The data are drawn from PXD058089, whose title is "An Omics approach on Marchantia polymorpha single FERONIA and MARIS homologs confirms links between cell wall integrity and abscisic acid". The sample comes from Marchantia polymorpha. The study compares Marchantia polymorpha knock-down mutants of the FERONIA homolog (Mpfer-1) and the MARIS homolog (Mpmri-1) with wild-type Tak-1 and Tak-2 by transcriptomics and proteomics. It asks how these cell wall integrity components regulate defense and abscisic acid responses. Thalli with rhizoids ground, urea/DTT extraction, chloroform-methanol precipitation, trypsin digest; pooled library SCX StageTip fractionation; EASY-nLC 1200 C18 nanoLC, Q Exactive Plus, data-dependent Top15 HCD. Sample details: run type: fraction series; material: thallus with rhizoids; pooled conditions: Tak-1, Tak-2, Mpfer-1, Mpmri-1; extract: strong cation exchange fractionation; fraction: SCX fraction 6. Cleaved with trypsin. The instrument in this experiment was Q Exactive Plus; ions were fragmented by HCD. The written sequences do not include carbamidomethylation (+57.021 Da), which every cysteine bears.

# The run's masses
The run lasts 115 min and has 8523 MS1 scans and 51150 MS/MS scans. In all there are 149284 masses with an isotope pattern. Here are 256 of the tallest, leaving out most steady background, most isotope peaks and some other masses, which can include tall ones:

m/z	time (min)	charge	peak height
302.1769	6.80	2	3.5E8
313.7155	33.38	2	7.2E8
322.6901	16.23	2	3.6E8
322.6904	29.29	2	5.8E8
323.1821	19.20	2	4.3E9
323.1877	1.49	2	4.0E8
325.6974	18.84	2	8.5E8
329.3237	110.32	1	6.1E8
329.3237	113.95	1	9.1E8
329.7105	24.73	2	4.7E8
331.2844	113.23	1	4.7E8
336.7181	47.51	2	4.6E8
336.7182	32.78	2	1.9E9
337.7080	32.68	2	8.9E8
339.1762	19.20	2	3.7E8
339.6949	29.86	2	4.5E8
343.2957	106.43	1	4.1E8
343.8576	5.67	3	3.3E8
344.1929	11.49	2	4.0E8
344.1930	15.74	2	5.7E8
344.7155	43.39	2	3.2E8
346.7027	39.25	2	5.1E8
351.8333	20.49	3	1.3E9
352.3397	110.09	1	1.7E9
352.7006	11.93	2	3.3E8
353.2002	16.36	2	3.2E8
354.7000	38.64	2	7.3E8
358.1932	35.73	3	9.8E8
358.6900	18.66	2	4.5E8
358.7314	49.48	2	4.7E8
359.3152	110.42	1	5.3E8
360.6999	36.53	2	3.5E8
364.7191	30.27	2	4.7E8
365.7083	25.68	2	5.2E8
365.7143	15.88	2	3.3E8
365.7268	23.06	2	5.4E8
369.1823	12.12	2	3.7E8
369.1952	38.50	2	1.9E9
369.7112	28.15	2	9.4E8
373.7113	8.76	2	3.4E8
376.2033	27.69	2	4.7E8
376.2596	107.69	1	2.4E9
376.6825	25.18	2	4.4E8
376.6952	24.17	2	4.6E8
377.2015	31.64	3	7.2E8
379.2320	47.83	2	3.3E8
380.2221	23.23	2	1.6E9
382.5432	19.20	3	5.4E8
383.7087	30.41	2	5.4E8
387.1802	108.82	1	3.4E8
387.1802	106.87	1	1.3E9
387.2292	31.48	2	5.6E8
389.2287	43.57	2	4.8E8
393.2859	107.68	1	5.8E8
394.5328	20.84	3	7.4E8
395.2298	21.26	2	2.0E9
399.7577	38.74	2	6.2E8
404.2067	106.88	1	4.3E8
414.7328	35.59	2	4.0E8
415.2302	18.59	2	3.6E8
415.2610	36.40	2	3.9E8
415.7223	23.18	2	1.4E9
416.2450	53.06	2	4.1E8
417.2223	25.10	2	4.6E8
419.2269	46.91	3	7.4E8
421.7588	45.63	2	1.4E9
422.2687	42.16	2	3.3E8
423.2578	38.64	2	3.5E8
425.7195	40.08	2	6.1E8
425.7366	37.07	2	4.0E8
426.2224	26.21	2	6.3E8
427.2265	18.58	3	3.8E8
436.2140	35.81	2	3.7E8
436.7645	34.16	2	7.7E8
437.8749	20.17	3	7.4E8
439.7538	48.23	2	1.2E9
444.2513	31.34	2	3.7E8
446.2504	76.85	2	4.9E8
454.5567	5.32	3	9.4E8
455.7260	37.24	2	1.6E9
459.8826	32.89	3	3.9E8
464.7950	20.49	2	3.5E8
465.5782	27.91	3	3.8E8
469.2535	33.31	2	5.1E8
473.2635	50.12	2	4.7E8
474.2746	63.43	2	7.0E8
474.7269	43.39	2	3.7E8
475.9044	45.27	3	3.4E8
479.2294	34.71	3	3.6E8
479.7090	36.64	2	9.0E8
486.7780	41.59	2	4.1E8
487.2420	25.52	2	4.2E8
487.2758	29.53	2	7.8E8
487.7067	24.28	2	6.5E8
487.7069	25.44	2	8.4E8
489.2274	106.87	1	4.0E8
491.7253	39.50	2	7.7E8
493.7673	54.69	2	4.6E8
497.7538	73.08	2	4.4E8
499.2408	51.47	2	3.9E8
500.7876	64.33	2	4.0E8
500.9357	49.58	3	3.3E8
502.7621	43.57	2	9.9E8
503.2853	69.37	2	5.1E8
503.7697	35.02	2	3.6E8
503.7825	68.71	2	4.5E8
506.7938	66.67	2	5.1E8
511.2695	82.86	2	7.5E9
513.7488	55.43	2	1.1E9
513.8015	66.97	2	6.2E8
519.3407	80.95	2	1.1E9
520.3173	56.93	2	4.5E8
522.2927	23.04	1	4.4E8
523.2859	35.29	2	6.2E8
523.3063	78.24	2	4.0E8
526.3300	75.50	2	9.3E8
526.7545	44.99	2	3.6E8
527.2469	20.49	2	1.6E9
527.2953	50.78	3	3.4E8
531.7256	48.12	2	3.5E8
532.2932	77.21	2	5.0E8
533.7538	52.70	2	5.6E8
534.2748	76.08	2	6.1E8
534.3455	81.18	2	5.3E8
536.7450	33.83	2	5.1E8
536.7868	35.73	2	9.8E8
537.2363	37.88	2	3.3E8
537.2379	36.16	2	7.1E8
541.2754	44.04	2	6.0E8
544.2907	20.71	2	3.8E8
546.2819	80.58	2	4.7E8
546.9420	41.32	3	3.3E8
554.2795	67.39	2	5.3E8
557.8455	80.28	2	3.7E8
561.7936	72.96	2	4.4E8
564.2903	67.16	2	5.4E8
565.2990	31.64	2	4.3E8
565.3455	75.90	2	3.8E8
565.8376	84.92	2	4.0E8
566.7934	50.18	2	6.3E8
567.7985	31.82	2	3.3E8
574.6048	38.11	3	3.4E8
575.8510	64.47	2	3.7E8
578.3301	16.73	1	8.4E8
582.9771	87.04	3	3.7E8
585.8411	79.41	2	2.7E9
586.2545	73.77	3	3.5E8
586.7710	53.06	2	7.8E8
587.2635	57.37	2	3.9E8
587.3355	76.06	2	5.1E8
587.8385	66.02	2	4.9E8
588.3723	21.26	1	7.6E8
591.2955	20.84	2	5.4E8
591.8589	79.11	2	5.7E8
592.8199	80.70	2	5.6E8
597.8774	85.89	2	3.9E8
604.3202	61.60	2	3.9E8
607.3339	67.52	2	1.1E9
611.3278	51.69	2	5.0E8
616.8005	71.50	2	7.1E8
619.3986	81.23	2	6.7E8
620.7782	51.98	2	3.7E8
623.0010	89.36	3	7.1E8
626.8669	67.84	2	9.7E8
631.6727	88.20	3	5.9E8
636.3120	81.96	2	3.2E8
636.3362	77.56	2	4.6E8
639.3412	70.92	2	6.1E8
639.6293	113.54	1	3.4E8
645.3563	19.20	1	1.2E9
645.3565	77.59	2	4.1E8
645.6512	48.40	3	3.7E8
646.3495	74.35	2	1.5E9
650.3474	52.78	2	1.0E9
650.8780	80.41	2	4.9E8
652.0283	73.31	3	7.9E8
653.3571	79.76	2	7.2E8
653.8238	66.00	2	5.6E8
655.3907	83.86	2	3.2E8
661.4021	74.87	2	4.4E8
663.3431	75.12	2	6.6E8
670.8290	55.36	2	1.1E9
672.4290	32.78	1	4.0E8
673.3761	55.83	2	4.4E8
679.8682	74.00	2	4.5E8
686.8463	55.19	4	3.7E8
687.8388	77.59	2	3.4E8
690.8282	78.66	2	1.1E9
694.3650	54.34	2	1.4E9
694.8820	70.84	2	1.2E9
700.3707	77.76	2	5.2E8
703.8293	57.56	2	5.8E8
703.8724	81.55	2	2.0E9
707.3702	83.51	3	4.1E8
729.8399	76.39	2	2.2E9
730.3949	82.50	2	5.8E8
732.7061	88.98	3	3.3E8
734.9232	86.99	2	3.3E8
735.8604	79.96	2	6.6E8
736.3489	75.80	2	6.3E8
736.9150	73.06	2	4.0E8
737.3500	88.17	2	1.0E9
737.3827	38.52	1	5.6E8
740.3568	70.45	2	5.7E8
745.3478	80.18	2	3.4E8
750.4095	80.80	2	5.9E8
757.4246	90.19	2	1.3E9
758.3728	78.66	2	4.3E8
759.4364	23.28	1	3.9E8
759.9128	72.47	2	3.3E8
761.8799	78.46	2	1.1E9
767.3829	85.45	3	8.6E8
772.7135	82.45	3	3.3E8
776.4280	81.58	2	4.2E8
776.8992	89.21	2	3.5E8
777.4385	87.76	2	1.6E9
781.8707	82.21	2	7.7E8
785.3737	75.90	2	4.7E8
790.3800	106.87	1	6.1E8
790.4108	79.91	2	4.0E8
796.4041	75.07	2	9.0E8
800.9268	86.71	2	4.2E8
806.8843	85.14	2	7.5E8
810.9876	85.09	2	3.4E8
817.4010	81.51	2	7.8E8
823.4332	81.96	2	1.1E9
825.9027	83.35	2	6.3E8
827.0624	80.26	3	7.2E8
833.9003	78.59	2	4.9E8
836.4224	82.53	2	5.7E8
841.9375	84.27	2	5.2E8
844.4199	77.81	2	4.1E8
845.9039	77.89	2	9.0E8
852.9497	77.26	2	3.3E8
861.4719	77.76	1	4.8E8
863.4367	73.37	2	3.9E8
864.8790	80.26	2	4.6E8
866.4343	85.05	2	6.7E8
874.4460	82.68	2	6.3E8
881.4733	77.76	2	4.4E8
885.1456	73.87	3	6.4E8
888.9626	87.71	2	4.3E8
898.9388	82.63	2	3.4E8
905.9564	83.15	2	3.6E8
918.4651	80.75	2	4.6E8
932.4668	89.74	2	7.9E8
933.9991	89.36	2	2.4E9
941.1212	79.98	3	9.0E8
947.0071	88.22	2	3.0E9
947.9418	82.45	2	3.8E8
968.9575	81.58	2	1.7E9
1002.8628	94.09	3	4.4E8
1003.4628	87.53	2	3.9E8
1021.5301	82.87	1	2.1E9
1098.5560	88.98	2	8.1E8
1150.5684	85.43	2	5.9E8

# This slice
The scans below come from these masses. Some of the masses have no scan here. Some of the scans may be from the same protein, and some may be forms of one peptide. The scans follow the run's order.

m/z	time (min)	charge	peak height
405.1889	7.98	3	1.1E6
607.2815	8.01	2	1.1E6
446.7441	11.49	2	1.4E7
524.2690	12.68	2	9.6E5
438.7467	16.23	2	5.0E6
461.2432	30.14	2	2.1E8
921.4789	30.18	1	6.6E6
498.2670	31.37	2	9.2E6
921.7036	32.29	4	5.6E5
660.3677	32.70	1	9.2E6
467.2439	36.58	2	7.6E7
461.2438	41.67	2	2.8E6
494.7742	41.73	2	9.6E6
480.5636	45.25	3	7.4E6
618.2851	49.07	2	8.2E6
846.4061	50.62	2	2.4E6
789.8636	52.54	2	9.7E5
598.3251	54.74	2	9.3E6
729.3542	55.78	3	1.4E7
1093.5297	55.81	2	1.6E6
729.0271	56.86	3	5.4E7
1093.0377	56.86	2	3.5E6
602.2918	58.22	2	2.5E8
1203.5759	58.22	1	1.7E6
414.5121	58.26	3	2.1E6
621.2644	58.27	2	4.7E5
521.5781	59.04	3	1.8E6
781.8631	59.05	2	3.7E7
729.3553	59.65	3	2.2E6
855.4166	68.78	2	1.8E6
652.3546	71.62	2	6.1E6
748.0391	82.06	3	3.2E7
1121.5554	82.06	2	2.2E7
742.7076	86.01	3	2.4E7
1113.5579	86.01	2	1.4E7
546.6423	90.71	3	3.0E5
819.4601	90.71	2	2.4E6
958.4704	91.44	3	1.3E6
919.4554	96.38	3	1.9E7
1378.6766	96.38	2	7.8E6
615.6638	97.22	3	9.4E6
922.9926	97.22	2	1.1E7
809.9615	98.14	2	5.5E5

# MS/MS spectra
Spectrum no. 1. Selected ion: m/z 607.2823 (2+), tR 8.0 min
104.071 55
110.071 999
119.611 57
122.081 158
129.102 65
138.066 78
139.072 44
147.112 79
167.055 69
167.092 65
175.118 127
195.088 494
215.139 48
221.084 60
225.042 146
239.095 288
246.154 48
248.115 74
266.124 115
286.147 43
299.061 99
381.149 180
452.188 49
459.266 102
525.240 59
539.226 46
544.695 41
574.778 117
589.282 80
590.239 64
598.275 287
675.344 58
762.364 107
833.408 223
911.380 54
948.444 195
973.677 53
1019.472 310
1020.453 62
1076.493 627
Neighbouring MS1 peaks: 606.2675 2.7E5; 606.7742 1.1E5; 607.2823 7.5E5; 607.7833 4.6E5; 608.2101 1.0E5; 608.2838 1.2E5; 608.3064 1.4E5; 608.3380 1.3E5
Peptide: HGADASSEGVQR (very high, 99%)
Annotated peaks:
imm. H	110.071
y11	1076.493
b2	195.088
y10	1019.472
precursor-H2O²⁺	598.275
y8	833.408
y9	948.444
b4	381.149
y1	175.118
b3	266.124
y7	762.364
y4	459.266
b3-H2O	248.115
a2	167.092
y6	675.344
b10	911.380
b5	452.188
b6	539.226
y2-NH3	286.147

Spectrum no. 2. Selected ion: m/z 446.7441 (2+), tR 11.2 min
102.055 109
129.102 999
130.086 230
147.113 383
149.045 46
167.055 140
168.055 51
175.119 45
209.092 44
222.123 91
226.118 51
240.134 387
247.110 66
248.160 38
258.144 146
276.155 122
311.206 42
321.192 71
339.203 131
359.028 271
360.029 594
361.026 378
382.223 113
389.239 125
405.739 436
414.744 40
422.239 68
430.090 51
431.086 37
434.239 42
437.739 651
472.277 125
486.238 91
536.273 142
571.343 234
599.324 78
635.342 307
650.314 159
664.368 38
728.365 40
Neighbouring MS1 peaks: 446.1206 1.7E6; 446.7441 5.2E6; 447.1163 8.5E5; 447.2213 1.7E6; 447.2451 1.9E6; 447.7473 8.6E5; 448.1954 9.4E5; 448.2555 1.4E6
Peptide: EKVM[+15.9949]IEK (low, 50%); else EKVM[+15.9949]LEK (low, 50%)
Mass alone cannot separate the I and L versions.
Annotated peaks, taking the likeliest candidate:
y1-H2O	129.102
precursor-H2O²⁺	437.739
b2-H2O	240.134
y1	147.113
y5	635.342
y5-CH4SO	571.343
y1-NH3	130.086
b2	258.144
y4	536.273
b3-H2O	339.203
y3	389.239
y4-CH4SO	472.277
y2	276.155
y6²⁺	382.223
a1	102.055
b4-H2O	486.238
b5-H2O	599.324
internal VM[+15.9949]	247.110
b6-H2O	728.365
precursor-CH4SO²⁺	414.744

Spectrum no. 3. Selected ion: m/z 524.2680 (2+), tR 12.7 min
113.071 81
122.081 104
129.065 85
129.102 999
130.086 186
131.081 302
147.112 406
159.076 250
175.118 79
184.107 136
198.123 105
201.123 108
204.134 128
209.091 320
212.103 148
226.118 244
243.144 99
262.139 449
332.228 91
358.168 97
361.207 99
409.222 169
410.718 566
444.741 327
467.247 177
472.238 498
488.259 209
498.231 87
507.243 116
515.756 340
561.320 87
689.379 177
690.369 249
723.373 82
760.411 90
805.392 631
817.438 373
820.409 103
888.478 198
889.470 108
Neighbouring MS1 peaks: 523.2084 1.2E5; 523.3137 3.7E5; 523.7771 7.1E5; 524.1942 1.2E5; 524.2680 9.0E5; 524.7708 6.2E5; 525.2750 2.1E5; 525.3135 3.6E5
Peptide: NKDESLVDK (very high, 99%)
Annotated peaks:
y1-H2O	129.102
y7	805.392
y2	262.139
y1	147.112
precursor-NH3²⁺	515.756
y6	690.369
b2-NH3	226.118
y1-NH3	130.086
y8²⁺	467.247
y3	361.207
b2	243.144
b3	358.168
y5	561.320
Apparently also in the isolation window: ASAGADELKGK (2+), giving b2 159.076, y2 204.134, y3 332.228, y6 689.379, y8 817.438, y9 888.478

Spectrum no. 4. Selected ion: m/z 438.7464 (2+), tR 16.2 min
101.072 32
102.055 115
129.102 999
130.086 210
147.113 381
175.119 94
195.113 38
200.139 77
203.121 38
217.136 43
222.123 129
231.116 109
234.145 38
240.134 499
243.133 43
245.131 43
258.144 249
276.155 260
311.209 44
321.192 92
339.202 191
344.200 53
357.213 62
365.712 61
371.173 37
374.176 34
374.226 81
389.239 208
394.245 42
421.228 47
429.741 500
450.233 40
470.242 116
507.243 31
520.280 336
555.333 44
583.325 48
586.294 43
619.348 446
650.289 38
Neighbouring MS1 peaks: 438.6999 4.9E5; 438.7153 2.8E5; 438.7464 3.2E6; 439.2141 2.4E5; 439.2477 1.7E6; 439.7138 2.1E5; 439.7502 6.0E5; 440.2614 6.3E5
Peptide: EKVMIEK (low, 50%); else EKVMLEK (low, 50%)
Mass alone cannot separate the I and L versions.
Annotated peaks, taking the likeliest candidate:
y1-H2O	129.102
precursor-H2O²⁺	429.741
b2-H2O	240.134
y5	619.348
y1	147.113
y4	520.280
y2	276.155
b2	258.144
y1-NH3	130.086
y3	389.239
b3-H2O	339.202
b4-H2O	470.242
a1	102.055
internal VM	231.116
y6²⁺	374.226
b3	357.213
y6-NH3²⁺	365.712
internal VMI	344.200
b5-H2O	583.325
internal MI-CO	217.136
internal MI	245.131
internal IE	243.133
internal VM-CO	203.121
internal MIE	374.176

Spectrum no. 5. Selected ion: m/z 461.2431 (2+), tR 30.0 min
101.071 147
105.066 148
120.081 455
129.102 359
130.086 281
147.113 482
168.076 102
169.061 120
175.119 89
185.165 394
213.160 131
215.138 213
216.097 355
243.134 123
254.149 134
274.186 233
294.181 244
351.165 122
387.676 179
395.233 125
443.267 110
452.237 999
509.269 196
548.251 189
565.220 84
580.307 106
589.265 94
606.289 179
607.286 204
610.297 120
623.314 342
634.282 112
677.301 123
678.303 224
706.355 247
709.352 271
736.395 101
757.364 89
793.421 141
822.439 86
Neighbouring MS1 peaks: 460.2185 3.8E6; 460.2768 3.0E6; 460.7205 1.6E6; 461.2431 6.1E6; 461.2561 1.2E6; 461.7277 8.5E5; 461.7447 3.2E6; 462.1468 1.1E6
Peptide: QGLNNTFK (very high, 99%)
Annotated peaks:
precursor-H2O²⁺	452.237
y1	147.113
imm. F	120.081
y1-H2O	129.102
internal NT	216.097
y5	623.314
y1-NH3	130.086
y2	294.181
y4	509.269
y5-NH3	606.289
a1	101.071
y7	793.421
y3	395.233
b2-NH3	169.061
b6-H2O	610.297
b2-H2O	168.076
y6	736.395
b7-H2O	757.364

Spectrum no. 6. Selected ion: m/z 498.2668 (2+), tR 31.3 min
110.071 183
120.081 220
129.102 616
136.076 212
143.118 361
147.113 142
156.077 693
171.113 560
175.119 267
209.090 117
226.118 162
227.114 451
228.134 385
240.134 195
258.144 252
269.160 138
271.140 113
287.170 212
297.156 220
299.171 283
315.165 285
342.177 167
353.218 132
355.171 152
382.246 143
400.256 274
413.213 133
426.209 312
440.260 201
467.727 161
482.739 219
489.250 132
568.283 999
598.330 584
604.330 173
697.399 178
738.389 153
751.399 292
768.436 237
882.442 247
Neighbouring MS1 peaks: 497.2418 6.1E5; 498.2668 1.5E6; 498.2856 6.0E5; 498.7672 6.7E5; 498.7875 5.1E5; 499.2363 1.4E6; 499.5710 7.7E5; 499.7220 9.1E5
Peptide: LGSGIAAAQAH (very high, 99%)
Annotated peaks:
y6	568.283
y1	156.077
b2	171.113
y2	227.114
a2	143.118
y4	426.209
b4	315.165
b3	258.144
y10	882.442
b4-H2O	297.156
a4	287.170
b3-H2O	240.134
imm. H	110.071
internal AAAQ	342.177
y8	738.389
y3	355.171
y9²⁺	413.213
internal AAQ	271.140

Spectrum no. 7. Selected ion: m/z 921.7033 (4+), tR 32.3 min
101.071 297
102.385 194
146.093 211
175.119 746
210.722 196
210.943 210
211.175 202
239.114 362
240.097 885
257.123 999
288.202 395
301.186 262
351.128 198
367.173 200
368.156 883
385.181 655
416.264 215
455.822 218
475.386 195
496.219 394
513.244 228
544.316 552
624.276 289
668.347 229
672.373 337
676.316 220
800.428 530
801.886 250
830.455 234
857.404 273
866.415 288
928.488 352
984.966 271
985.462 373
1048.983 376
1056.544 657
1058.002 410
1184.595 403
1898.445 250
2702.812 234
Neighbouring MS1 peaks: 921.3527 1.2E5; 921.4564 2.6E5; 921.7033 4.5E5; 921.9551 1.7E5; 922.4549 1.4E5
Peptide: QQQQQQQQQAHLQQQQQQQQQQQQQQQLR selected as M+1 (high, 95%)
Annotated peaks:
b2	257.123
b2-NH3	240.097
b3-NH3	368.156
y1	175.119
y8	1056.544
b3	385.181
y4	544.316
y6	800.428
b17²⁺	1058.002
y9	1184.595
y2	288.202
b4-NH3	496.219
b17-H2O²⁺	1048.983
b16-NH3²⁺	985.462
b2-H2O	239.114
y7	928.488
y5	672.373
a1	101.071
b5-NH3	624.276
b14-NH3²⁺	857.404
b16-H2O²⁺	984.966
b13²⁺	801.886
b4	513.244
y3	416.264
b3-H2O	367.173

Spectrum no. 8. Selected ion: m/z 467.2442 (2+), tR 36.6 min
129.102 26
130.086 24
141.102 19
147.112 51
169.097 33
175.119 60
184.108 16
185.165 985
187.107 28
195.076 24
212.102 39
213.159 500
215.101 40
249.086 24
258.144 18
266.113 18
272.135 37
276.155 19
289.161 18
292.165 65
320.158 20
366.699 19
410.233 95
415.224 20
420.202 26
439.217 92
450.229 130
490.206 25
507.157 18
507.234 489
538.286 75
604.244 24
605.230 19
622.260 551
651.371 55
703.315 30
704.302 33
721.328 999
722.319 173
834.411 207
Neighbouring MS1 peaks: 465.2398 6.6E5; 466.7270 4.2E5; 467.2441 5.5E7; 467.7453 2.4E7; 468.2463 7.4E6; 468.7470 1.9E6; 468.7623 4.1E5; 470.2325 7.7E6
Peptide: VLVDSMNR (very high, 99%)
Annotated peaks:
y6	721.328
a2	185.165
y5	622.260
b2	213.159
y4	507.234
y7	834.411
y1	175.119
internal VD	215.101
y2-NH3	272.135
y6-NH3	704.302
y6-H2O	703.315
internal VD-CO	187.107
y3	420.202
y4-NH3	490.206
y5-H2O	604.244
y5-NH3	605.230
y2	289.161

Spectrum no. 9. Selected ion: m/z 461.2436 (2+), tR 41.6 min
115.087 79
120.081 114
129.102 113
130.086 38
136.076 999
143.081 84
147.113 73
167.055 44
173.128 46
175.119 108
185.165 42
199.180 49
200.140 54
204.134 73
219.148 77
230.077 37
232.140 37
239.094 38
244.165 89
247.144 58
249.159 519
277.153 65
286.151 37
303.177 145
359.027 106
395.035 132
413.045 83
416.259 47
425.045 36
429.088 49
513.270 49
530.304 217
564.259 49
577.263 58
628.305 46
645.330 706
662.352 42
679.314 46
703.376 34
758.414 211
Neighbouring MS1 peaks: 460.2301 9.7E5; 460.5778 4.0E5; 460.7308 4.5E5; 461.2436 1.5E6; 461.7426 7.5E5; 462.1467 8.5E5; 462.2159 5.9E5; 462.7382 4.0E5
Peptide: YLDNIGAR (very high, 99%)
Annotated peaks:
imm. Y	136.076
y6	645.330
a2	249.159
y5	530.304
y7	758.414
y3	303.177
y1	175.119
b2	277.153
y4	416.259
y6-NH3	628.305
internal DN	230.077
y3-NH3	286.151

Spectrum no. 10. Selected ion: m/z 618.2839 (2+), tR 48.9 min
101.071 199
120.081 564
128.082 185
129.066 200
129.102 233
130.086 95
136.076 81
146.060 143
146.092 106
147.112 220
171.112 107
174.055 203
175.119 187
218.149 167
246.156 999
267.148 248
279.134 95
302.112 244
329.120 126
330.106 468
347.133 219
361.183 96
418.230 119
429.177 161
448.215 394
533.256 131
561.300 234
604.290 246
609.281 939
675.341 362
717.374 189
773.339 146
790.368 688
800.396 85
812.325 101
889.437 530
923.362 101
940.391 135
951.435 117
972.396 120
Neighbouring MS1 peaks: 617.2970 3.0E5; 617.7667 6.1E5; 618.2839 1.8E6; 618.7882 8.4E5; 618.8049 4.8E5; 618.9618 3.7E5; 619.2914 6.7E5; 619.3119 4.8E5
Peptide: QW[+31.9898]VDNLSDAR (high, 90%)
Annotated peaks:
y2	246.156
precursor-H2O²⁺	609.281
y7	790.368
y8	889.437
b2-NH3	330.106
y4	448.215
y6	675.341
y5	561.300
b2	347.133
a1	101.071
y1	175.119
b3-NH3	429.177
y7-NH3	773.339
b2-H2O	329.120
b8-H2O	972.396
y3	361.183

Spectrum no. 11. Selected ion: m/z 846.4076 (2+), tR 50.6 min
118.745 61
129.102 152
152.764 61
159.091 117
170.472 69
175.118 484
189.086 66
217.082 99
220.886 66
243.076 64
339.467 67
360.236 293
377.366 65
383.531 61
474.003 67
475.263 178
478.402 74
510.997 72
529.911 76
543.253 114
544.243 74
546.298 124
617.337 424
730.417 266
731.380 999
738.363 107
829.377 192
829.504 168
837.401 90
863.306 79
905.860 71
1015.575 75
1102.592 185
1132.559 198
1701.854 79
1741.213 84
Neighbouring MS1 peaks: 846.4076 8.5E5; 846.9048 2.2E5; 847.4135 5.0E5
Peptide: SESGNDSWVIAAN[+0.9840]GRK (high, 90%)
Annotated peaks:
y6	617.337
y3	360.236
y7	730.417
y10	1102.592
y4	475.263
y8	829.504
y1-H2O	129.102
y5	546.298
imm. W	159.091
y14²⁺	738.363
b2	217.082
precursor-H2O²⁺	837.401
b8	863.306
y9	1015.575
a2	189.086

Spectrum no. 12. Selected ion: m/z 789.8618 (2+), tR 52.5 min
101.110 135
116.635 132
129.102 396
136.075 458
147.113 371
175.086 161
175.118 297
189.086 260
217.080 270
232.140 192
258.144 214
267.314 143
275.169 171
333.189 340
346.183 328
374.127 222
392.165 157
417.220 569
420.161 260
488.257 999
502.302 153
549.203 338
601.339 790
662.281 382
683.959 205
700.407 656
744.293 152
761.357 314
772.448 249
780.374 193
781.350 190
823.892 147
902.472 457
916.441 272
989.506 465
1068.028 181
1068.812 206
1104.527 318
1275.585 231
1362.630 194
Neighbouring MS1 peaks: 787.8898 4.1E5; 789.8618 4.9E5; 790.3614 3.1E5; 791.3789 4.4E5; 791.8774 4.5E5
Against scan 11, this peptide measures about 113.09 Da lighter. Shared peaks include that scan's b2. Shifted by that mass: that scan's y9 to 902.472 (y8 here), y10 to 989.506 (y9 here).
Peptide: SESGNDSW[+15.9949]VIAANGR (high, 90%)
Annotated peaks:
y5	488.257
y6	601.339
y7	700.407
y4	417.220
y9	989.506
y8	902.472
y3	346.183
y10	1104.527
y1	175.118
b2	217.080
a2	189.086
y12	1275.585
internal SGND	374.127
y13	1362.630
y2	232.140
precursor-NH3²⁺	781.350

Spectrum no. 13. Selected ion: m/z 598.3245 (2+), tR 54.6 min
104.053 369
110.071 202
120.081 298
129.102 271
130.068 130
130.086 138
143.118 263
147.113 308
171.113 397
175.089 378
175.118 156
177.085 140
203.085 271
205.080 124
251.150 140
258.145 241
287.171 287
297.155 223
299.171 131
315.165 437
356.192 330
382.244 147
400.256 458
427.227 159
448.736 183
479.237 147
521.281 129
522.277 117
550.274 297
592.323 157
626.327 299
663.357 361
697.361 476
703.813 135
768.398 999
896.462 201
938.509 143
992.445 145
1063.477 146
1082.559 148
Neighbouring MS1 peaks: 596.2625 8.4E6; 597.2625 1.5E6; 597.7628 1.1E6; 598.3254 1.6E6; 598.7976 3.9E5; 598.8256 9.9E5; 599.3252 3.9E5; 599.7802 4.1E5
Against scan 6, this peptide measures about 200.12 Da heavier. Recurring here: scan 6's b2, b3 and b4. Moved by the same mass: scan 6's y1 to 356.192 (y3 here), y2 to 427.227 (y4 here), y4 to 626.327 (y6 here), y6 to 768.398 (y8 here), y8 to 938.509 (y10 here).
Peptide: LGSGIAAAQAHLS (very high, 99%)
Annotated peaks:
y8	768.398
y7	697.361
b4	315.165
b2	171.113
y3	356.192
y6	626.327
a4	287.171
a2	143.118
b3	258.145
b4-H2O	297.155
imm. H	110.071
y4	427.227
y12	1082.559
y10	938.509
internal HL	251.150

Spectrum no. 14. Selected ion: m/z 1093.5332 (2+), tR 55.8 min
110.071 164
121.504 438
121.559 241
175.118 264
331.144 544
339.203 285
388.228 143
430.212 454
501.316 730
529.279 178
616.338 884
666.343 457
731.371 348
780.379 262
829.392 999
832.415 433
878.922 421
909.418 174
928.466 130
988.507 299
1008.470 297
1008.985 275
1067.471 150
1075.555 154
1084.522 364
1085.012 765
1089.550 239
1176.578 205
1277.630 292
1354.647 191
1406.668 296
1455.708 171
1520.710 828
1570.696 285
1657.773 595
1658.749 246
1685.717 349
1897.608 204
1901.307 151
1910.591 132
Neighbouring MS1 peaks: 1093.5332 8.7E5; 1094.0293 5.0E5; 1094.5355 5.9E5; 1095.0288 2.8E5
Peptide: AVCVVHNETSTGVTN[+0.9840]DIGGVR (very high, 99%)
Annotated peaks:
y16²⁺	829.392
y6	616.338
y15	1520.710
precursor-NH3²⁺	1085.012
y5	501.316
y16	1657.773
b3	331.144
b6	666.343
b4	430.212
y8	832.415
y17²⁺	878.922
precursor-H2O²⁺	1084.522
b16	1685.717
y7	731.371
y10	988.507
y19²⁺	1008.470
y14	1406.668
y13	1277.630
b15	1570.696
y1	175.118
b7	780.379
y11	1089.550
y12	1176.578
b13	1354.647
b5	529.279
b8	909.418
b14	1455.708
imm. H	110.071
y4	388.228
y18²⁺	928.466

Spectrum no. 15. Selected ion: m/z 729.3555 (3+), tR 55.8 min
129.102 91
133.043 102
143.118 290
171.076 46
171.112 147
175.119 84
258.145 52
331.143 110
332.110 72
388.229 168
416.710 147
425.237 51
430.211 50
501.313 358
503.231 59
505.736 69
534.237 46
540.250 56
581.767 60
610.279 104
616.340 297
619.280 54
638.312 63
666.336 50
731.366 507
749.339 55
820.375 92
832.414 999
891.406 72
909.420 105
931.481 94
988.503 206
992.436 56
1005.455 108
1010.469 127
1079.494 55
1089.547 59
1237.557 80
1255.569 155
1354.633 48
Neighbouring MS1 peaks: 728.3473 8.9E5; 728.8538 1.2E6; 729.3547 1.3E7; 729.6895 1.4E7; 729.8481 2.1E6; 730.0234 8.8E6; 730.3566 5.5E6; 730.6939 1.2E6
Same neutral mass as scan 14, in a different charge state and at about the same time. The peaks in common include that scan's y1, y4, y5, y6, y7, y8, y10 and y11.
Peptide: AVCVVHNETSTGVTN[+0.9840]DIGGVR (very high, 99%)
Annotated peaks:
y8	832.414
y7	731.366
y5	501.313
y6	616.340
a2	143.118
y10	988.503
y4	388.229
b12	1255.569
b2	171.112
y8²⁺	416.710
b9	1010.469
b3	331.143
b8	909.420
imm. C(cam)	133.043
y9	931.481
y1	175.119
b12-H2O	1237.557
internal TN[+0.9840]D	332.110
b8-H2O	891.406
b9²⁺	505.736
y11	1089.547
b10-H2O²⁺	540.250
b10-H2O	1079.494
b12-H2O²⁺	619.280
internal TGV	258.145
b4	430.211
b6	666.336
b13	1354.633

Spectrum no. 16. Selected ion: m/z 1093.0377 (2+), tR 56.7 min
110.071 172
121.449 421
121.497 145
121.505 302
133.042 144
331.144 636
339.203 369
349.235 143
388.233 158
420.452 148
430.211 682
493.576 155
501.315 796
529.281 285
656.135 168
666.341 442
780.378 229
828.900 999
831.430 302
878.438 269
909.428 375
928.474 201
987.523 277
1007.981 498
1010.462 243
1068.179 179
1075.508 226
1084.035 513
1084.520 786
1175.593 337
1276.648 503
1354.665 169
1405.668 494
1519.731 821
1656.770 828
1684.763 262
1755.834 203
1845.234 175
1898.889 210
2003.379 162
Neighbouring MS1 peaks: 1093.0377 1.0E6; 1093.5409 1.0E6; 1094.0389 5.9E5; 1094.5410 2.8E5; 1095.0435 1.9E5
Relative to scan 15, the neutral mass is about 0.98 Da lighter. Recurring here: scan 15's b3, b4, b6, b8, b9, y4 and y5. Shifted by that mass: that scan's y8 to 831.430, y10 to 987.523.
Peptide: AVCVVHNETSTGVTNDIGGVR (very high, 99%)
Annotated peaks:
y16²⁺	828.900
y16	1656.770
y15	1519.731
y5	501.315
precursor-NH3²⁺	1084.520
b4	430.211
b3	331.144
precursor-H2O²⁺	1084.035
y13	1276.648
y19²⁺	1007.981
y14	1405.668
b6	666.341
b8	909.428
y12	1175.593
y8	831.430
b5	529.281
y10	987.523
y17²⁺	878.438
b16	1684.763
b9	1010.462
b7	780.378
y17	1755.834
imm. H	110.071
b13	1354.665
y4	388.233
imm. C(cam)	133.042

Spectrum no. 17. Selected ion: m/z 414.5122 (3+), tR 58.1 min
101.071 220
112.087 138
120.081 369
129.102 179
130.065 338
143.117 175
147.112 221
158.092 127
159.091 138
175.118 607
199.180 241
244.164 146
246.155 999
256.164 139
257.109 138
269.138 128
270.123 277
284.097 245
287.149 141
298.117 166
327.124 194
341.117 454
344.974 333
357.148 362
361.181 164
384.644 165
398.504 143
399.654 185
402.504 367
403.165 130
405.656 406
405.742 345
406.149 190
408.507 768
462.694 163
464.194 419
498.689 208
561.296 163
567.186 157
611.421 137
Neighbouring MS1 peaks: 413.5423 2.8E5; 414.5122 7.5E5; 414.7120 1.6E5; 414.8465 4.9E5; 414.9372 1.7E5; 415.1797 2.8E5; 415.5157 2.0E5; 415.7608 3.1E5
Against scan 10, the neutral mass is about 5.96 Da heavier. The peaks in common include scan 10's y1, y2, y3 and y5.
Peptide: QWVDNLSDAR and a calcium ion in place of two protons (+37.947 Da), position not fixed by the fragments (high, 90%)
Annotated peaks:
y2	246.155
precursor-H2O³⁺	408.507
y1	175.118
y8²⁺	464.194
y7-H2O²⁺	405.656
a1	101.071
y7-NH3²⁺	406.149
b2-NH3	298.117
y3	361.181
y5	561.296
b4	567.186
a2	287.149
imm. W	159.091
imm. R-NH3	112.087
y1-NH3	158.092

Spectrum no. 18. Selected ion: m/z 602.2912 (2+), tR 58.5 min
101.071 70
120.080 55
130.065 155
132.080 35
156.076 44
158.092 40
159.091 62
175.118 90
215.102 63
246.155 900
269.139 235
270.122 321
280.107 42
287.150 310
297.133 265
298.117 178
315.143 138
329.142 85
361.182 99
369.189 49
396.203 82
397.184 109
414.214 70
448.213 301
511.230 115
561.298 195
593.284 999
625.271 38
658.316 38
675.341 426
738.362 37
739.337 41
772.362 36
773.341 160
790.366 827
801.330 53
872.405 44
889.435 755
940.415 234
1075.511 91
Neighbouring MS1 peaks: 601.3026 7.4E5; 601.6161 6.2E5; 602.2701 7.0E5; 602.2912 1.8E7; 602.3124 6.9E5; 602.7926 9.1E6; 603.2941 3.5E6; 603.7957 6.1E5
Compared with scan 10, the neutral mass is about 31.99 Da lighter. Shared peaks include that scan's y1, y2, y3, y4, y5, y6, y7 and y8. Moved by the same mass: scan 10's b2 to 315.143.
Peptide: QWVDNLSDAR (very high, 99%)
Annotated peaks:
precursor-H2O²⁺	593.284
y2	246.155
y7	790.366
y8	889.435
y6	675.341
a2	287.150
y4	448.213
b2-H2O	297.133
b8-H2O	940.415
y5	561.298
b2-NH3	298.117
y7-NH3	773.341
b2	315.143
b4-H2O	511.230
b3-NH3	397.184
y3	361.182
y9	1075.511
y1	175.118
internal VDN	329.142
b3-H2O	396.203
b3	414.214
a1	101.071
internal VD	215.102
imm. W	159.091
y8-NH3	872.405
b6-NH3	739.337
y1-NH3	158.092
y6-NH3	658.316
b5-H2O	625.271
y7-H2O	772.362

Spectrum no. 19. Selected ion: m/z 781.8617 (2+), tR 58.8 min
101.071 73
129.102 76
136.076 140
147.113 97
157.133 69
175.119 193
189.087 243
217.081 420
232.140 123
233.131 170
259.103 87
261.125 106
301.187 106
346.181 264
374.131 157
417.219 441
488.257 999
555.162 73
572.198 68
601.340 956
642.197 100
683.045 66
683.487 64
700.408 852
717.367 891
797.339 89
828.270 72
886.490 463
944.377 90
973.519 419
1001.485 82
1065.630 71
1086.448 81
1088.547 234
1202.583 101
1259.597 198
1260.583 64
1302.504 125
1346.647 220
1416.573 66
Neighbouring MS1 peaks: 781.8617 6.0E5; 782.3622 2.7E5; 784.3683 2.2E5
Relative to scan 12, the neutral mass is about 16.00 Da lighter. The peaks in common include that scan's b2, y1, y2, y3, y4, y5, y6 and y7. Shifted by that mass: that scan's y8 to 886.490, y9 to 973.519, y10 to 1088.547, y13 to 1346.647.
Peptide: SESGNDSWVIAANGR (very high, 99%)
Annotated peaks:
y5	488.257
y6	601.340
y7	700.408
y8	886.490
y4	417.219
b2	217.081
y9	973.519
y3	346.181
a2	189.087
y10	1088.547
y13	1346.647
y1	175.119
internal SGND	374.131
y2	232.140
y11	1202.583
b9-H2O	944.377
internal SGN	259.103
b6-H2O	572.198

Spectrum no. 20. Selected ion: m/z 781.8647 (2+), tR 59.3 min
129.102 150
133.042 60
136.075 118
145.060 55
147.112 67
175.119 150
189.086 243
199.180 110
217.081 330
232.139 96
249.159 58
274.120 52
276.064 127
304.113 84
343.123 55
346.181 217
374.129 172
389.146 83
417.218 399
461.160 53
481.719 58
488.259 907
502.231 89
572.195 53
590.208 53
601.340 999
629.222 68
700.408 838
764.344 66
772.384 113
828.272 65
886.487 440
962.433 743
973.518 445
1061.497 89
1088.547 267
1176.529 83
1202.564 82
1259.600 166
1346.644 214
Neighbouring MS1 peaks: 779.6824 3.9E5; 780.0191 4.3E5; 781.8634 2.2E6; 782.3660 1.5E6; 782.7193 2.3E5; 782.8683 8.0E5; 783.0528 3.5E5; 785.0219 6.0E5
The same precursor as scan 19. Recurring here: scan 19's y4, y5, y6, y7, y8, y9, y10 and y13.
Peptide: SESGNDSWVIAANGR (very high, 99%)
Annotated peaks:
y6	601.340
y5	488.259
y7	700.408
y9	973.518
y8	886.487
y4	417.218
b2	217.081
y10	1088.547
a2	189.086
y3	346.181
y13	1346.644
internal SGND	374.129
y12	1259.600
y1	175.119
y2	232.139
b3	304.113
internal DSW	389.146
internal SG	145.060
b4-H2O	343.123
b6-H2O	572.195
b6	590.208
internal SW	274.120

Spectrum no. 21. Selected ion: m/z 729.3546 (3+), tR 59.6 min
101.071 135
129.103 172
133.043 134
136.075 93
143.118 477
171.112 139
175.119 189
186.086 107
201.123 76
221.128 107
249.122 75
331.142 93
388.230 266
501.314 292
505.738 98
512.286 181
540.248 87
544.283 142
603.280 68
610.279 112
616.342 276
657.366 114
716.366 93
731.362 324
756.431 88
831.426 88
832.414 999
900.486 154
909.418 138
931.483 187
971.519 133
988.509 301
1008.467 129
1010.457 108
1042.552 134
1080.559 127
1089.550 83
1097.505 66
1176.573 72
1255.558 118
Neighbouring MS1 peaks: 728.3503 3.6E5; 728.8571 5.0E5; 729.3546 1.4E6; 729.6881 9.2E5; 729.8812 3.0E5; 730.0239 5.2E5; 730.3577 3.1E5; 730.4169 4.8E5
The same precursor as scan 15, but 4 min later. Shared peaks include scan 15's y4, y5, y6, y7, y8, y9, y10 and y11.
Peptide: AVCVVHNETSTGVTN[+0.9840]DIGGVR (very high, 99%)
Annotated peaks:
y8	832.414
a2	143.118
y7	731.362
y10	988.509
y5	501.314
y6	616.342
y4	388.230
y1	175.119
y9	931.483
b2	171.112
b8	909.418
imm. C(cam)	133.043
y19²⁺	1008.467
b12	1255.558
b9	1010.457
b9²⁺	505.738
b3	331.142
b10-H2O²⁺	540.248
y11	1089.550
internal VT	201.123
y12	1176.573
b10	1097.505

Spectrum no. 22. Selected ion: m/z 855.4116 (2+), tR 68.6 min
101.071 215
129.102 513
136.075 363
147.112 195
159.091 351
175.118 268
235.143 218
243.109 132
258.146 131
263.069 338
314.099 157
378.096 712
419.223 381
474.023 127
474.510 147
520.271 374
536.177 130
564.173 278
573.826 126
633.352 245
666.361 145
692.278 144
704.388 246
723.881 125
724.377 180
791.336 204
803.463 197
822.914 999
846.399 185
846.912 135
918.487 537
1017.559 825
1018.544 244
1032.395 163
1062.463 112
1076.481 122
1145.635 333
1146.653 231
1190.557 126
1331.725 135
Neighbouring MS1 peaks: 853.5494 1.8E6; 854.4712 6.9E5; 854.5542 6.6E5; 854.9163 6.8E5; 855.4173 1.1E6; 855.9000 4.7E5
Peptide: M[+15.9949]DDWKVDVALTGSQK selected as M+1 (very high, 99%)
Annotated peaks:
precursor-CH4SO²⁺	822.914
y10	1017.559
b3	378.096
y9	918.487
y1-H2O	129.102
y4	419.223
y5	520.271
imm. W	159.091
b2	263.069
y11	1145.635
b4	564.173
y7	704.388
y6	633.352
imm. Q	101.071
b6	791.336
y8	803.463
y1	147.112
precursor-NH3²⁺	846.399
y13²⁺ isotope	724.377
b3-CH4SO	314.099
y12²⁺	666.361
b5	692.278
y12	1331.725
y2-NH3	258.146
a4	536.177
y13²⁺	723.881
b9	1076.481

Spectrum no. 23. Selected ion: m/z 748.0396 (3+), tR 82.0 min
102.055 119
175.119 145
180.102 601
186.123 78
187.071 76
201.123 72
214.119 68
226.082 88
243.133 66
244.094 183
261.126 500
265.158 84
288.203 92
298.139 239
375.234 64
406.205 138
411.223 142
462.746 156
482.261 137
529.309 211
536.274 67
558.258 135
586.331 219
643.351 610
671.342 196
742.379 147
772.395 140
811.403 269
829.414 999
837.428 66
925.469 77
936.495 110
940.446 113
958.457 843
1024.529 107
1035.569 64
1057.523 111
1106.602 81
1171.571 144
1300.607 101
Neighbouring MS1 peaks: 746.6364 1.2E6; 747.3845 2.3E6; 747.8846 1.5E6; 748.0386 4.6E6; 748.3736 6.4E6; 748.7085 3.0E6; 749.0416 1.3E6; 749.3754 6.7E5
Peptide: LM[+15.9949]PEAIASIENVEGEGGPGSLR (very high, 99%)
Annotated peaks:
b8	829.414
y10	958.457
y7	643.351
b2	261.126
b8-H2O	811.403
internal PEA	298.139
y6	586.331
y5	529.309
b6	671.342
internal EN	244.094
b7	742.379
y1	175.119
y12	1171.571
internal PEAI	411.223
y8	772.395
y9-H2O²⁺	406.205
internal PEAIA	482.261
b5	558.258
imm. E	102.055
y10-H2O	940.446
y11	1057.523
y13	1300.607
y2	288.203
internal EN-H2O	226.082
y5²⁺	265.158
internal NV-CO	186.123
internal EG	187.071
internal SI	201.123
internal NV	214.119
internal IE	243.133
y3	375.234

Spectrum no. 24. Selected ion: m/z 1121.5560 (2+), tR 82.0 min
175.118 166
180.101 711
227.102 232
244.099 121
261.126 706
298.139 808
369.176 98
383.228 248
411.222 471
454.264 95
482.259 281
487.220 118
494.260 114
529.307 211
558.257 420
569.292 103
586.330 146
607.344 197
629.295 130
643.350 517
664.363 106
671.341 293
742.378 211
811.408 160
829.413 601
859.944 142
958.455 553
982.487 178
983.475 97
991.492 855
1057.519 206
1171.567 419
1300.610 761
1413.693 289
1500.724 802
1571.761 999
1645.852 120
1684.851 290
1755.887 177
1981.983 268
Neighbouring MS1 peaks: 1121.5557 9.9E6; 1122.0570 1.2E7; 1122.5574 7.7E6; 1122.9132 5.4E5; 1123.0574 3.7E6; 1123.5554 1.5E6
The same neutral mass as scan 23, at another charge and at about the same time. Recurring here: scan 23's y1, y5, y6, y7, y10, y11, y12 and y13.
Peptide: LM[+15.9949]PEAIASIENVEGEGGPGSLR (very high, 99%)
Annotated peaks:
y16	1571.761
y20²⁺	991.492
internal PEA	298.139
y15	1500.724
y13	1300.610
b2	261.126
b8	829.413
y10	958.455
y7	643.350
internal PEAI	411.222
b5	558.257
y12	1171.567
b6	671.341
y17	1684.851
b13	1413.693
internal PEAIA	482.259
y20	1981.983
internal PE	227.102
b7	742.378
y5	529.307
y11	1057.519
b6-CH4SO	607.344
y20-H2O²⁺	982.487
y18	1755.887
y1	175.118
y6	586.330
b4	487.220
b5-CH4SO	494.260
internal PEAIAS	569.292

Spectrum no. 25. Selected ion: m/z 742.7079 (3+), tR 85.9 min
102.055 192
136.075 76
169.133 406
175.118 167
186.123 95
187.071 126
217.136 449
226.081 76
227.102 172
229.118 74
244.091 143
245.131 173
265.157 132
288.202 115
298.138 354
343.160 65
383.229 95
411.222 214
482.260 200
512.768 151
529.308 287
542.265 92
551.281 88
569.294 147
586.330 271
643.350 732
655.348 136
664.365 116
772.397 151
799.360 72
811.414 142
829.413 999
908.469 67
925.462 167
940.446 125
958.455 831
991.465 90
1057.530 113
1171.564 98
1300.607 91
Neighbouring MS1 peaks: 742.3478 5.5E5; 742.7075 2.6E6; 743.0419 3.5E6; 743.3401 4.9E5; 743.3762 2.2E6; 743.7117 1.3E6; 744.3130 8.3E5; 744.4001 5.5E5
Against scan 23, the neutral mass is about 16.00 Da lighter. Recurring here: that scan's y5²⁺, y6, y7, y8, y10, y11, y12 and y13. Shifted by that mass: scan 23's b2 to 245.131, b5 to 542.265, b6 to 655.348.
Peptide: LMPEAIASIENVEGEGGPGSLR (very high, 99%)
Annotated peaks:
y9	829.413
y10	958.455
y7	643.350
a2	217.136
internal PEA	298.138
y5	529.308
y6	586.330
internal PEAI	411.222
internal PEAIA	482.260
imm. E	102.055
b2	245.131
internal PE	227.102
y1	175.118
y8	772.397
internal PEAIAS	569.294
internal EN	244.091
b6	655.348
y5²⁺	265.157
internal EG	187.071
y10-H2O	940.446
y2	288.202
y11	1057.530
y12	1171.564
b5	542.265
y13	1300.607
internal EN-H2O	226.081
internal VE	229.118
internal ENV	343.160

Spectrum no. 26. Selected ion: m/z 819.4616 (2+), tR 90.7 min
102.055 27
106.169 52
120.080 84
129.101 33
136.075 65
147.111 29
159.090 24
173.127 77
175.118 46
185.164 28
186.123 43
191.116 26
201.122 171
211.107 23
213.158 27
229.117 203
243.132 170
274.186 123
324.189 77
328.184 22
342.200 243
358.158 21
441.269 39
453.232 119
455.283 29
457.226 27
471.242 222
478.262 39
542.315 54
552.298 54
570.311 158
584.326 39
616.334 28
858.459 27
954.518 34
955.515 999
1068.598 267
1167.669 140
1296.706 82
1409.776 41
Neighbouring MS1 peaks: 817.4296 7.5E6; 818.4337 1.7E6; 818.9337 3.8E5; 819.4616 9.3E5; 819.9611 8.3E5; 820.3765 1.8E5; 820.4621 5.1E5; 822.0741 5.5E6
Peptide: EVLEVIPLQ[+0.9840]LNDVR (high, 85%); else EVLEVIPLQLN[+0.9840]DVR (very low, 10%)
The site of the modification is ambiguous.
Annotated peaks, taking the likeliest candidate:
y8	955.515
y9	1068.598
b3	342.200
b4	471.242
b2	229.117
a2	201.122
internal LE	243.132
b5	570.311
y10	1167.669
y2	274.186
b4-H2O	453.232
y11	1296.706
b3-H2O	324.189
a5	542.315
b5-H2O	552.298
y1	175.118
internal VLEV	441.269
y8²⁺	478.262
internal LEVI	455.283
internal VL-CO	185.164
y5	616.334
a1	102.055
y7	858.459
internal VL	213.158
b2-H2O	211.107

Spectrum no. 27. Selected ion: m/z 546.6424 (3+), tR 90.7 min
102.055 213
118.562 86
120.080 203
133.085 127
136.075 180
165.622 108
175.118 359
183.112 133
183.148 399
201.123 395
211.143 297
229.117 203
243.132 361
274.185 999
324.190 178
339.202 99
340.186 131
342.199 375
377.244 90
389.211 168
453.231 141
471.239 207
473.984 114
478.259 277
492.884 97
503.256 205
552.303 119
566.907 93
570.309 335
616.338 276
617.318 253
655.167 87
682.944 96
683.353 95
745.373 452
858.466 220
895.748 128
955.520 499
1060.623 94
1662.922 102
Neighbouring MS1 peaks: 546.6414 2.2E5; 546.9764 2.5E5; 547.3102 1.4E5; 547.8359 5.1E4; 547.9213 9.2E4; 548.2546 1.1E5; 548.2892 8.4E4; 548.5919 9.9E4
Same neutral mass as scan 26, in a different charge state and at about the same time. The peaks in common include that scan's b4, b5, y1, y2, y5, y7, y8 and y8²⁺.
Peptide: EVLEVIPLQ[+0.9840]LNDVR (high, 95%)
Annotated peaks:
y2	274.185
y8	955.520
y6	745.373
internal IP-CO	183.148
a2	201.123
b3	342.199
internal LE	243.132
y1	175.118
b5	570.309
internal IP	211.143
y8²⁺	478.259
y5	616.338
y7	858.466
a1	102.055
b4	471.239
y4	503.256
b2	229.117
b3-H2O	324.190
y3	389.211
b4-H2O	453.231
internal PLQ[+0.9840]	340.186
b5-H2O	552.303

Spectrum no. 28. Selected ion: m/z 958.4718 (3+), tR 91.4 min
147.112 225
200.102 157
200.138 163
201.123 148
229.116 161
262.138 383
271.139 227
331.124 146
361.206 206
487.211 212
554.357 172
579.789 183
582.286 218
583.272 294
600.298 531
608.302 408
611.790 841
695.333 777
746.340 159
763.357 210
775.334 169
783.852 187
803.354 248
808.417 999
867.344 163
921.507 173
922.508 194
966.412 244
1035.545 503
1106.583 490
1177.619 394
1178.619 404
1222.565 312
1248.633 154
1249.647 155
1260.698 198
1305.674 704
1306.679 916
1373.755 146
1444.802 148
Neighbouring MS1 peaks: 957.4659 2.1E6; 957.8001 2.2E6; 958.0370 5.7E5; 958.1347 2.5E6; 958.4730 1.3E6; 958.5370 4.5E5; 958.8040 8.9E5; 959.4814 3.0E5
Peptide: ILDVLIGEQ[+0.9840]PTVEGDAPPTDTM[+15.9949]EIFR (very low, 25%); else IYIPAGGVASDGPASWRSPEDCILVDK (very low, 10%); else ILDVLIGEQPTVEGDAPPTDTM[+15.9949]EIFR selected as M+1 (very low, 10%)
Annotated peaks, taking the likeliest candidate:
y10²⁺	611.790
y10	1222.565
y10-CH4SO²⁺	579.789
b5	554.357

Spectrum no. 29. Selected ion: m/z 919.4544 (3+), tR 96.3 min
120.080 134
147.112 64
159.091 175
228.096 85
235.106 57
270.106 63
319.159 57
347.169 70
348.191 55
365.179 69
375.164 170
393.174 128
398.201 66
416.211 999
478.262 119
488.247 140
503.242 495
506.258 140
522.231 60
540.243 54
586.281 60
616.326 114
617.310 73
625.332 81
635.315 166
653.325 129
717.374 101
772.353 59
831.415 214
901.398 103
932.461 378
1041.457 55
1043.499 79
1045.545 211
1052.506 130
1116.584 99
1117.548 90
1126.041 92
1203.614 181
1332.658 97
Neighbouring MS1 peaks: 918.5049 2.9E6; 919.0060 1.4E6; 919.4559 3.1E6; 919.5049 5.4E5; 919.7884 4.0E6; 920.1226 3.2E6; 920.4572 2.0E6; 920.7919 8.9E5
Peptide: GTSFIFPTTGTGAWESALTNTLSPGDK (very high, 99%)
Annotated peaks:
y4	416.211
y5	503.242
y9	932.461
y8	831.415
y10	1045.545
y12	1203.614
imm. W	159.091
b4-H2O	375.164
b6-H2O	635.315
b5	506.258
b5-H2O	488.247
imm. F	120.080
y21²⁺	1052.506
b6	653.325
b4	393.174
a5	478.262
y6	616.326
y7	717.374
y11	1116.584
y13	1332.658
y22²⁺	1126.041
b3-H2O	228.096
a6	625.332
y21-H2O²⁺	1043.499
a4	365.179
y4-H2O	398.201
y1	147.112
internal PGD	270.106
y3	319.159
internal SF	235.106
internal SFI	348.191

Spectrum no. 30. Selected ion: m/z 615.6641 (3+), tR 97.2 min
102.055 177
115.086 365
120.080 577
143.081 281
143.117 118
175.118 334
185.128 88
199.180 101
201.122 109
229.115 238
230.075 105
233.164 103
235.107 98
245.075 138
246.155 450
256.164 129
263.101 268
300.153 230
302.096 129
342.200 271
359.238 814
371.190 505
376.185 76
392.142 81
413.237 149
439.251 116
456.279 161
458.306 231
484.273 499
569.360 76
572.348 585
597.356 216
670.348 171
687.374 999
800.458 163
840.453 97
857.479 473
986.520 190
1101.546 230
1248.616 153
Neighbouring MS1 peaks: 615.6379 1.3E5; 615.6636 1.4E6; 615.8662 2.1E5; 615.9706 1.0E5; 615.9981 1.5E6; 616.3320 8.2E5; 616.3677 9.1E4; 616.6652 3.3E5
Peptide: AALDLIFDEGLDNVIAR (very high, 99%)
Annotated peaks:
y6	687.374
y3	359.238
y5	572.348
imm. F	120.080
b4	371.190
b5	484.273
y8	857.479
y2	246.155
a2	115.086
y1	175.118
b2	143.081
internal LDL	342.200
internal FD	263.101
internal LD	229.115
y4	458.306
y10	1101.546
internal ALD	300.153
b6	597.356
y9	986.520
imm. E	102.055
y6-NH3	670.348
y7	800.458
a5	456.279
y11	1248.616
internal ALDL	413.237
internal DE	245.075
b3	256.164
internal DEG	302.096
internal LD-CO	201.122
internal DN	230.075
internal FD-CO	235.107
y8-NH3	840.453
internal AL	185.128
internal FDE	392.142
a6	569.360
internal IFD	376.185

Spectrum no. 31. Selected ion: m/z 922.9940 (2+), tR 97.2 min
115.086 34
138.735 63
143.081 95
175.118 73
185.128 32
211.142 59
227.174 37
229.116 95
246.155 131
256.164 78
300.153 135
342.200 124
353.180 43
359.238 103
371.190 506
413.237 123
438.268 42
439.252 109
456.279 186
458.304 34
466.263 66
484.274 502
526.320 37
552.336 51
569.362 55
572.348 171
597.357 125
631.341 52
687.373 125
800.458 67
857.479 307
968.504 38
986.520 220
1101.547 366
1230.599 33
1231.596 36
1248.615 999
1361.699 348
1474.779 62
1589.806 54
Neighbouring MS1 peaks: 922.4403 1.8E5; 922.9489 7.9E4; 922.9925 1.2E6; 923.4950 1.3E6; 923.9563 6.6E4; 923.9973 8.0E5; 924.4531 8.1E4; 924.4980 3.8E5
The same neutral mass as scan 30, at another charge and at about the same time. The peaks in common include scan 30's y4, y5, y6, y7, y8, y9, y10 and y11.
Peptide: AALDLIFDEGLDNVIAR (very high, 99%)
Annotated peaks:
y11	1248.615
b4	371.190
b5	484.274
y10	1101.547
y12	1361.699
y8	857.479
y9	986.520
a5	456.279
y5	572.348
internal ALD	300.153
y2	246.155
b6	597.357
y6	687.373
internal LDL	342.200
internal ALDL	413.237
y3	359.238
internal LD	229.116
b2	143.081
b3	256.164
y1	175.118
y7	800.458
b5-H2O	466.263
y13	1474.779
a6	569.362
y14	1589.806
b4-H2O	353.180
y9-H2O	968.504
internal LI	227.174
y11-NH3	1231.596
a2	115.086
y4	458.304
y11-H2O	1230.599
internal AL	185.128

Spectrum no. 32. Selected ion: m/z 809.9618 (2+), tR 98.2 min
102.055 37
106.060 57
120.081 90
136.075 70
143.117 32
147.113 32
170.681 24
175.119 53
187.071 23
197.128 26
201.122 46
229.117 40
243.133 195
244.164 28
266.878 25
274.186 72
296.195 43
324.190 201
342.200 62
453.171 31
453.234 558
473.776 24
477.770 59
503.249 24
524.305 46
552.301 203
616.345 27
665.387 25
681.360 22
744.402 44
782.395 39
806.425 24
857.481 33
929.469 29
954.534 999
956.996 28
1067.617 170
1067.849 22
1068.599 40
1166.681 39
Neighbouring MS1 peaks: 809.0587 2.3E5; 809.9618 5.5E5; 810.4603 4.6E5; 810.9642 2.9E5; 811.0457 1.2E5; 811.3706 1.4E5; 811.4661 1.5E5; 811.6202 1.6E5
Compared with scan 27, the neutral mass is about 19.00 Da lighter. The peaks in common include that scan's b2, b3, y1, y2, y4 and y5.
Peptide: EVLE[-18.0106]VIPLQLNDVR (high, 90%)
Annotated peaks:
y8	954.534
b4	453.234
b5	552.301
b3-H2O	324.190
y9	1067.617
y2	274.186
b3	342.200
y8²⁺	477.770
y1	175.119
a5	524.305
a2	201.122
y6	744.402
b2	229.117
y10	1166.681
a1	102.055
y7	857.481
y5	616.345
b6	665.387
y4	503.249

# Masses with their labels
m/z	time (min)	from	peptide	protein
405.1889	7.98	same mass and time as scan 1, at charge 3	HGADASSEGVQR	AAA+ ATPase domain-containing protein (A0A176W1E8)
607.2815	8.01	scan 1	HGADASSEGVQR	AAA+ ATPase domain-containing protein (A0A176W1E8)
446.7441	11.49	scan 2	EKVM[+15.9949]IEK (I or L uncertain)	Catalase (A0A176WER9)
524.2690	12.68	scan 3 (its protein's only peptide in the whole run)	NKDESLVDK	DNA-directed RNA polymerase subunit beta (A0A176W9L9) (rests on one peptide)
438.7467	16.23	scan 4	EKVMIEK (I or L uncertain)	Catalase (A0A176WER9)
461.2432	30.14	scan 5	QGLNNTFK	Bet v I/Major latex protein domain-containing protein (A0A176VV36)
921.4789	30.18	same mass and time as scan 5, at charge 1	QGLNNTFK	Bet v I/Major latex protein domain-containing protein (A0A176VV36)
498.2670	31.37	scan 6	LGSGIAAAQAH	alanine--glyoxylate transaminase (A0AAF6ASH8)
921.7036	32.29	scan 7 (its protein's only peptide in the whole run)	QQQQQQQQQAHLQQQQQQQQQQQQQQQLR selected as M+1	Mediator of RNA polymerase II transcription subunit 8 (A0AAF6AKN1) (rests on one peptide)
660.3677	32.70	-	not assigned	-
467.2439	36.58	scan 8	VLVDSMNR	Agglutinin domain-containing protein (A0A176VM25)
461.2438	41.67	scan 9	YLDNIGAR	AAA+ ATPase domain-containing protein (A0A176W1E8)
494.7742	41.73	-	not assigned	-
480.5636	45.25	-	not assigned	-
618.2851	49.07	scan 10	QW[+31.9898]VDNLSDAR	Catalase (A0A176WER9)
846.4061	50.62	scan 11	SESGNDSWVIAAN[+0.9840]GRK	Agglutinin domain-containing protein (A0A176VM25)
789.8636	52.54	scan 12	SESGNDSW[+15.9949]VIAANGR	Agglutinin domain-containing protein (A0A176VM25)
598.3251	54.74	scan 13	LGSGIAAAQAHLS	alanine--glyoxylate transaminase (A0AAF6ASH8)
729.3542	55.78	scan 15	AVCVVHNETSTGVTN[+0.9840]DIGGVR	alanine--glyoxylate transaminase (A0AAF6ASH8)
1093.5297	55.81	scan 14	AVCVVHNETSTGVTN[+0.9840]DIGGVR	alanine--glyoxylate transaminase (A0AAF6ASH8)
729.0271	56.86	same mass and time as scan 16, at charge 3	AVCVVHNETSTGVTNDIGGVR	alanine--glyoxylate transaminase (A0AAF6ASH8)
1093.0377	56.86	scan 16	AVCVVHNETSTGVTNDIGGVR	alanine--glyoxylate transaminase (A0AAF6ASH8)
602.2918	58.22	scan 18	QWVDNLSDAR	Catalase (A0A176WER9)
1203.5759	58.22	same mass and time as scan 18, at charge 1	QWVDNLSDAR	Catalase (A0A176WER9)
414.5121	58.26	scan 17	QWVDNLSDAR + a calcium ion in place of two protons (+37.947 Da) (site open)	Catalase (A0A176WER9)
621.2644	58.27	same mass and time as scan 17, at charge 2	QWVDNLSDAR, carrying a calcium ion in place of two protons (+37.947 Da) at an undetermined site	Catalase (A0A176WER9)
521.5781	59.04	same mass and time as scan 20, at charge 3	SESGNDSWVIAANGR	Agglutinin domain-containing protein (A0A176VM25)
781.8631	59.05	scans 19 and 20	SESGNDSWVIAANGR	Agglutinin domain-containing protein (A0A176VM25)
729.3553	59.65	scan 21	AVCVVHNETSTGVTN[+0.9840]DIGGVR	alanine--glyoxylate transaminase (A0AAF6ASH8)
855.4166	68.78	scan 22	M[+15.9949]DDWKVDVALTGSQK selected as M+1	alanine--glyoxylate transaminase (A0AAF6ASH8)
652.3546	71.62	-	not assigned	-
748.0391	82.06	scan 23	LM[+15.9949]PEAIASIENVEGEGGPGSLR	Bet v I/Major latex protein domain-containing protein (A0A176VV36)
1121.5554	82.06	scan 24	LM[+15.9949]PEAIASIENVEGEGGPGSLR	Bet v I/Major latex protein domain-containing protein (A0A176VV36)
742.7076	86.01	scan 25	LMPEAIASIENVEGEGGPGSLR	Bet v I/Major latex protein domain-containing protein (A0A176VV36)
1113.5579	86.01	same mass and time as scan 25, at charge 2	LMPEAIASIENVEGEGGPGSLR	Bet v I/Major latex protein domain-containing protein (A0A176VV36)
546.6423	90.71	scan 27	EVLEVIPLQ[+0.9840]LNDVR	Agglutinin domain-containing protein (A0A176VM25)
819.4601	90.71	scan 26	EVLEVIPLQ[+0.9840]LNDVR (site uncertain)	Agglutinin domain-containing protein (A0A176VM25)
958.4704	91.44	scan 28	ILDVLIGEQ[+0.9840]PTVEGDAPPTDTM[+15.9949]EIFR (only a guess)	AAA+ ATPase domain-containing protein (A0A176W1E8), if the peptide is right
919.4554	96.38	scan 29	GTSFIFPTTGTGAWESALTNTLSPGDK	alanine--glyoxylate transaminase (A0AAF6ASH8)
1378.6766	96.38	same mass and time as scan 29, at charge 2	GTSFIFPTTGTGAWESALTNTLSPGDK	alanine--glyoxylate transaminase (A0AAF6ASH8)
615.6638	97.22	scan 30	AALDLIFDEGLDNVIAR	alanine--glyoxylate transaminase (A0AAF6ASH8)
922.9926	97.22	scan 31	AALDLIFDEGLDNVIAR	alanine--glyoxylate transaminase (A0AAF6ASH8)
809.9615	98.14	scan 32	EVLE[-18.0106]VIPLQLNDVR	Agglutinin domain-containing protein (A0A176VM25)

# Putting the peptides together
- Scans 1 and 9: 2 peptides of AAA+ ATPase domain-containing protein (AXG93_131s1430, A0A176W1E8). These scans cover residues 347-358 and 465-472 of its 522 residues. Scan 28 may belong here too.
- Scans 2, 4, 10, 17 and 18: 2 peptides of Catalase (AXG93_3415s1390, A0A176WER9). These scans cover residues 483-489 and 514-523 of its 557 residues.
- Scans 5, 23, 24 and 25: 2 peptides of Bet v I/Major latex protein domain-containing protein (AXG93_4776s1200, A0A176VV36). These scans cover residues 31-52 and 137-144 of its 154 residues.
- Scans 6, 13, 14, 15, 16, 21, 22, 29, 30 and 31: 6 peptides of alanine--glyoxylate transaminase (Mp_1g21010, A0AAF6ASH8). These scans cover residues 61-87, 141-161, 188-202, 262-278 and 380-392 of its 402 residues.
- Scans 8, 11, 12, 19, 20, 26, 27 and 32: 4 peptides of Agglutinin domain-containing protein (AXG93_1748s1220, A0A176VM25). These scans cover residues 101-108, 137-152 and 201-214 of its 235 residues.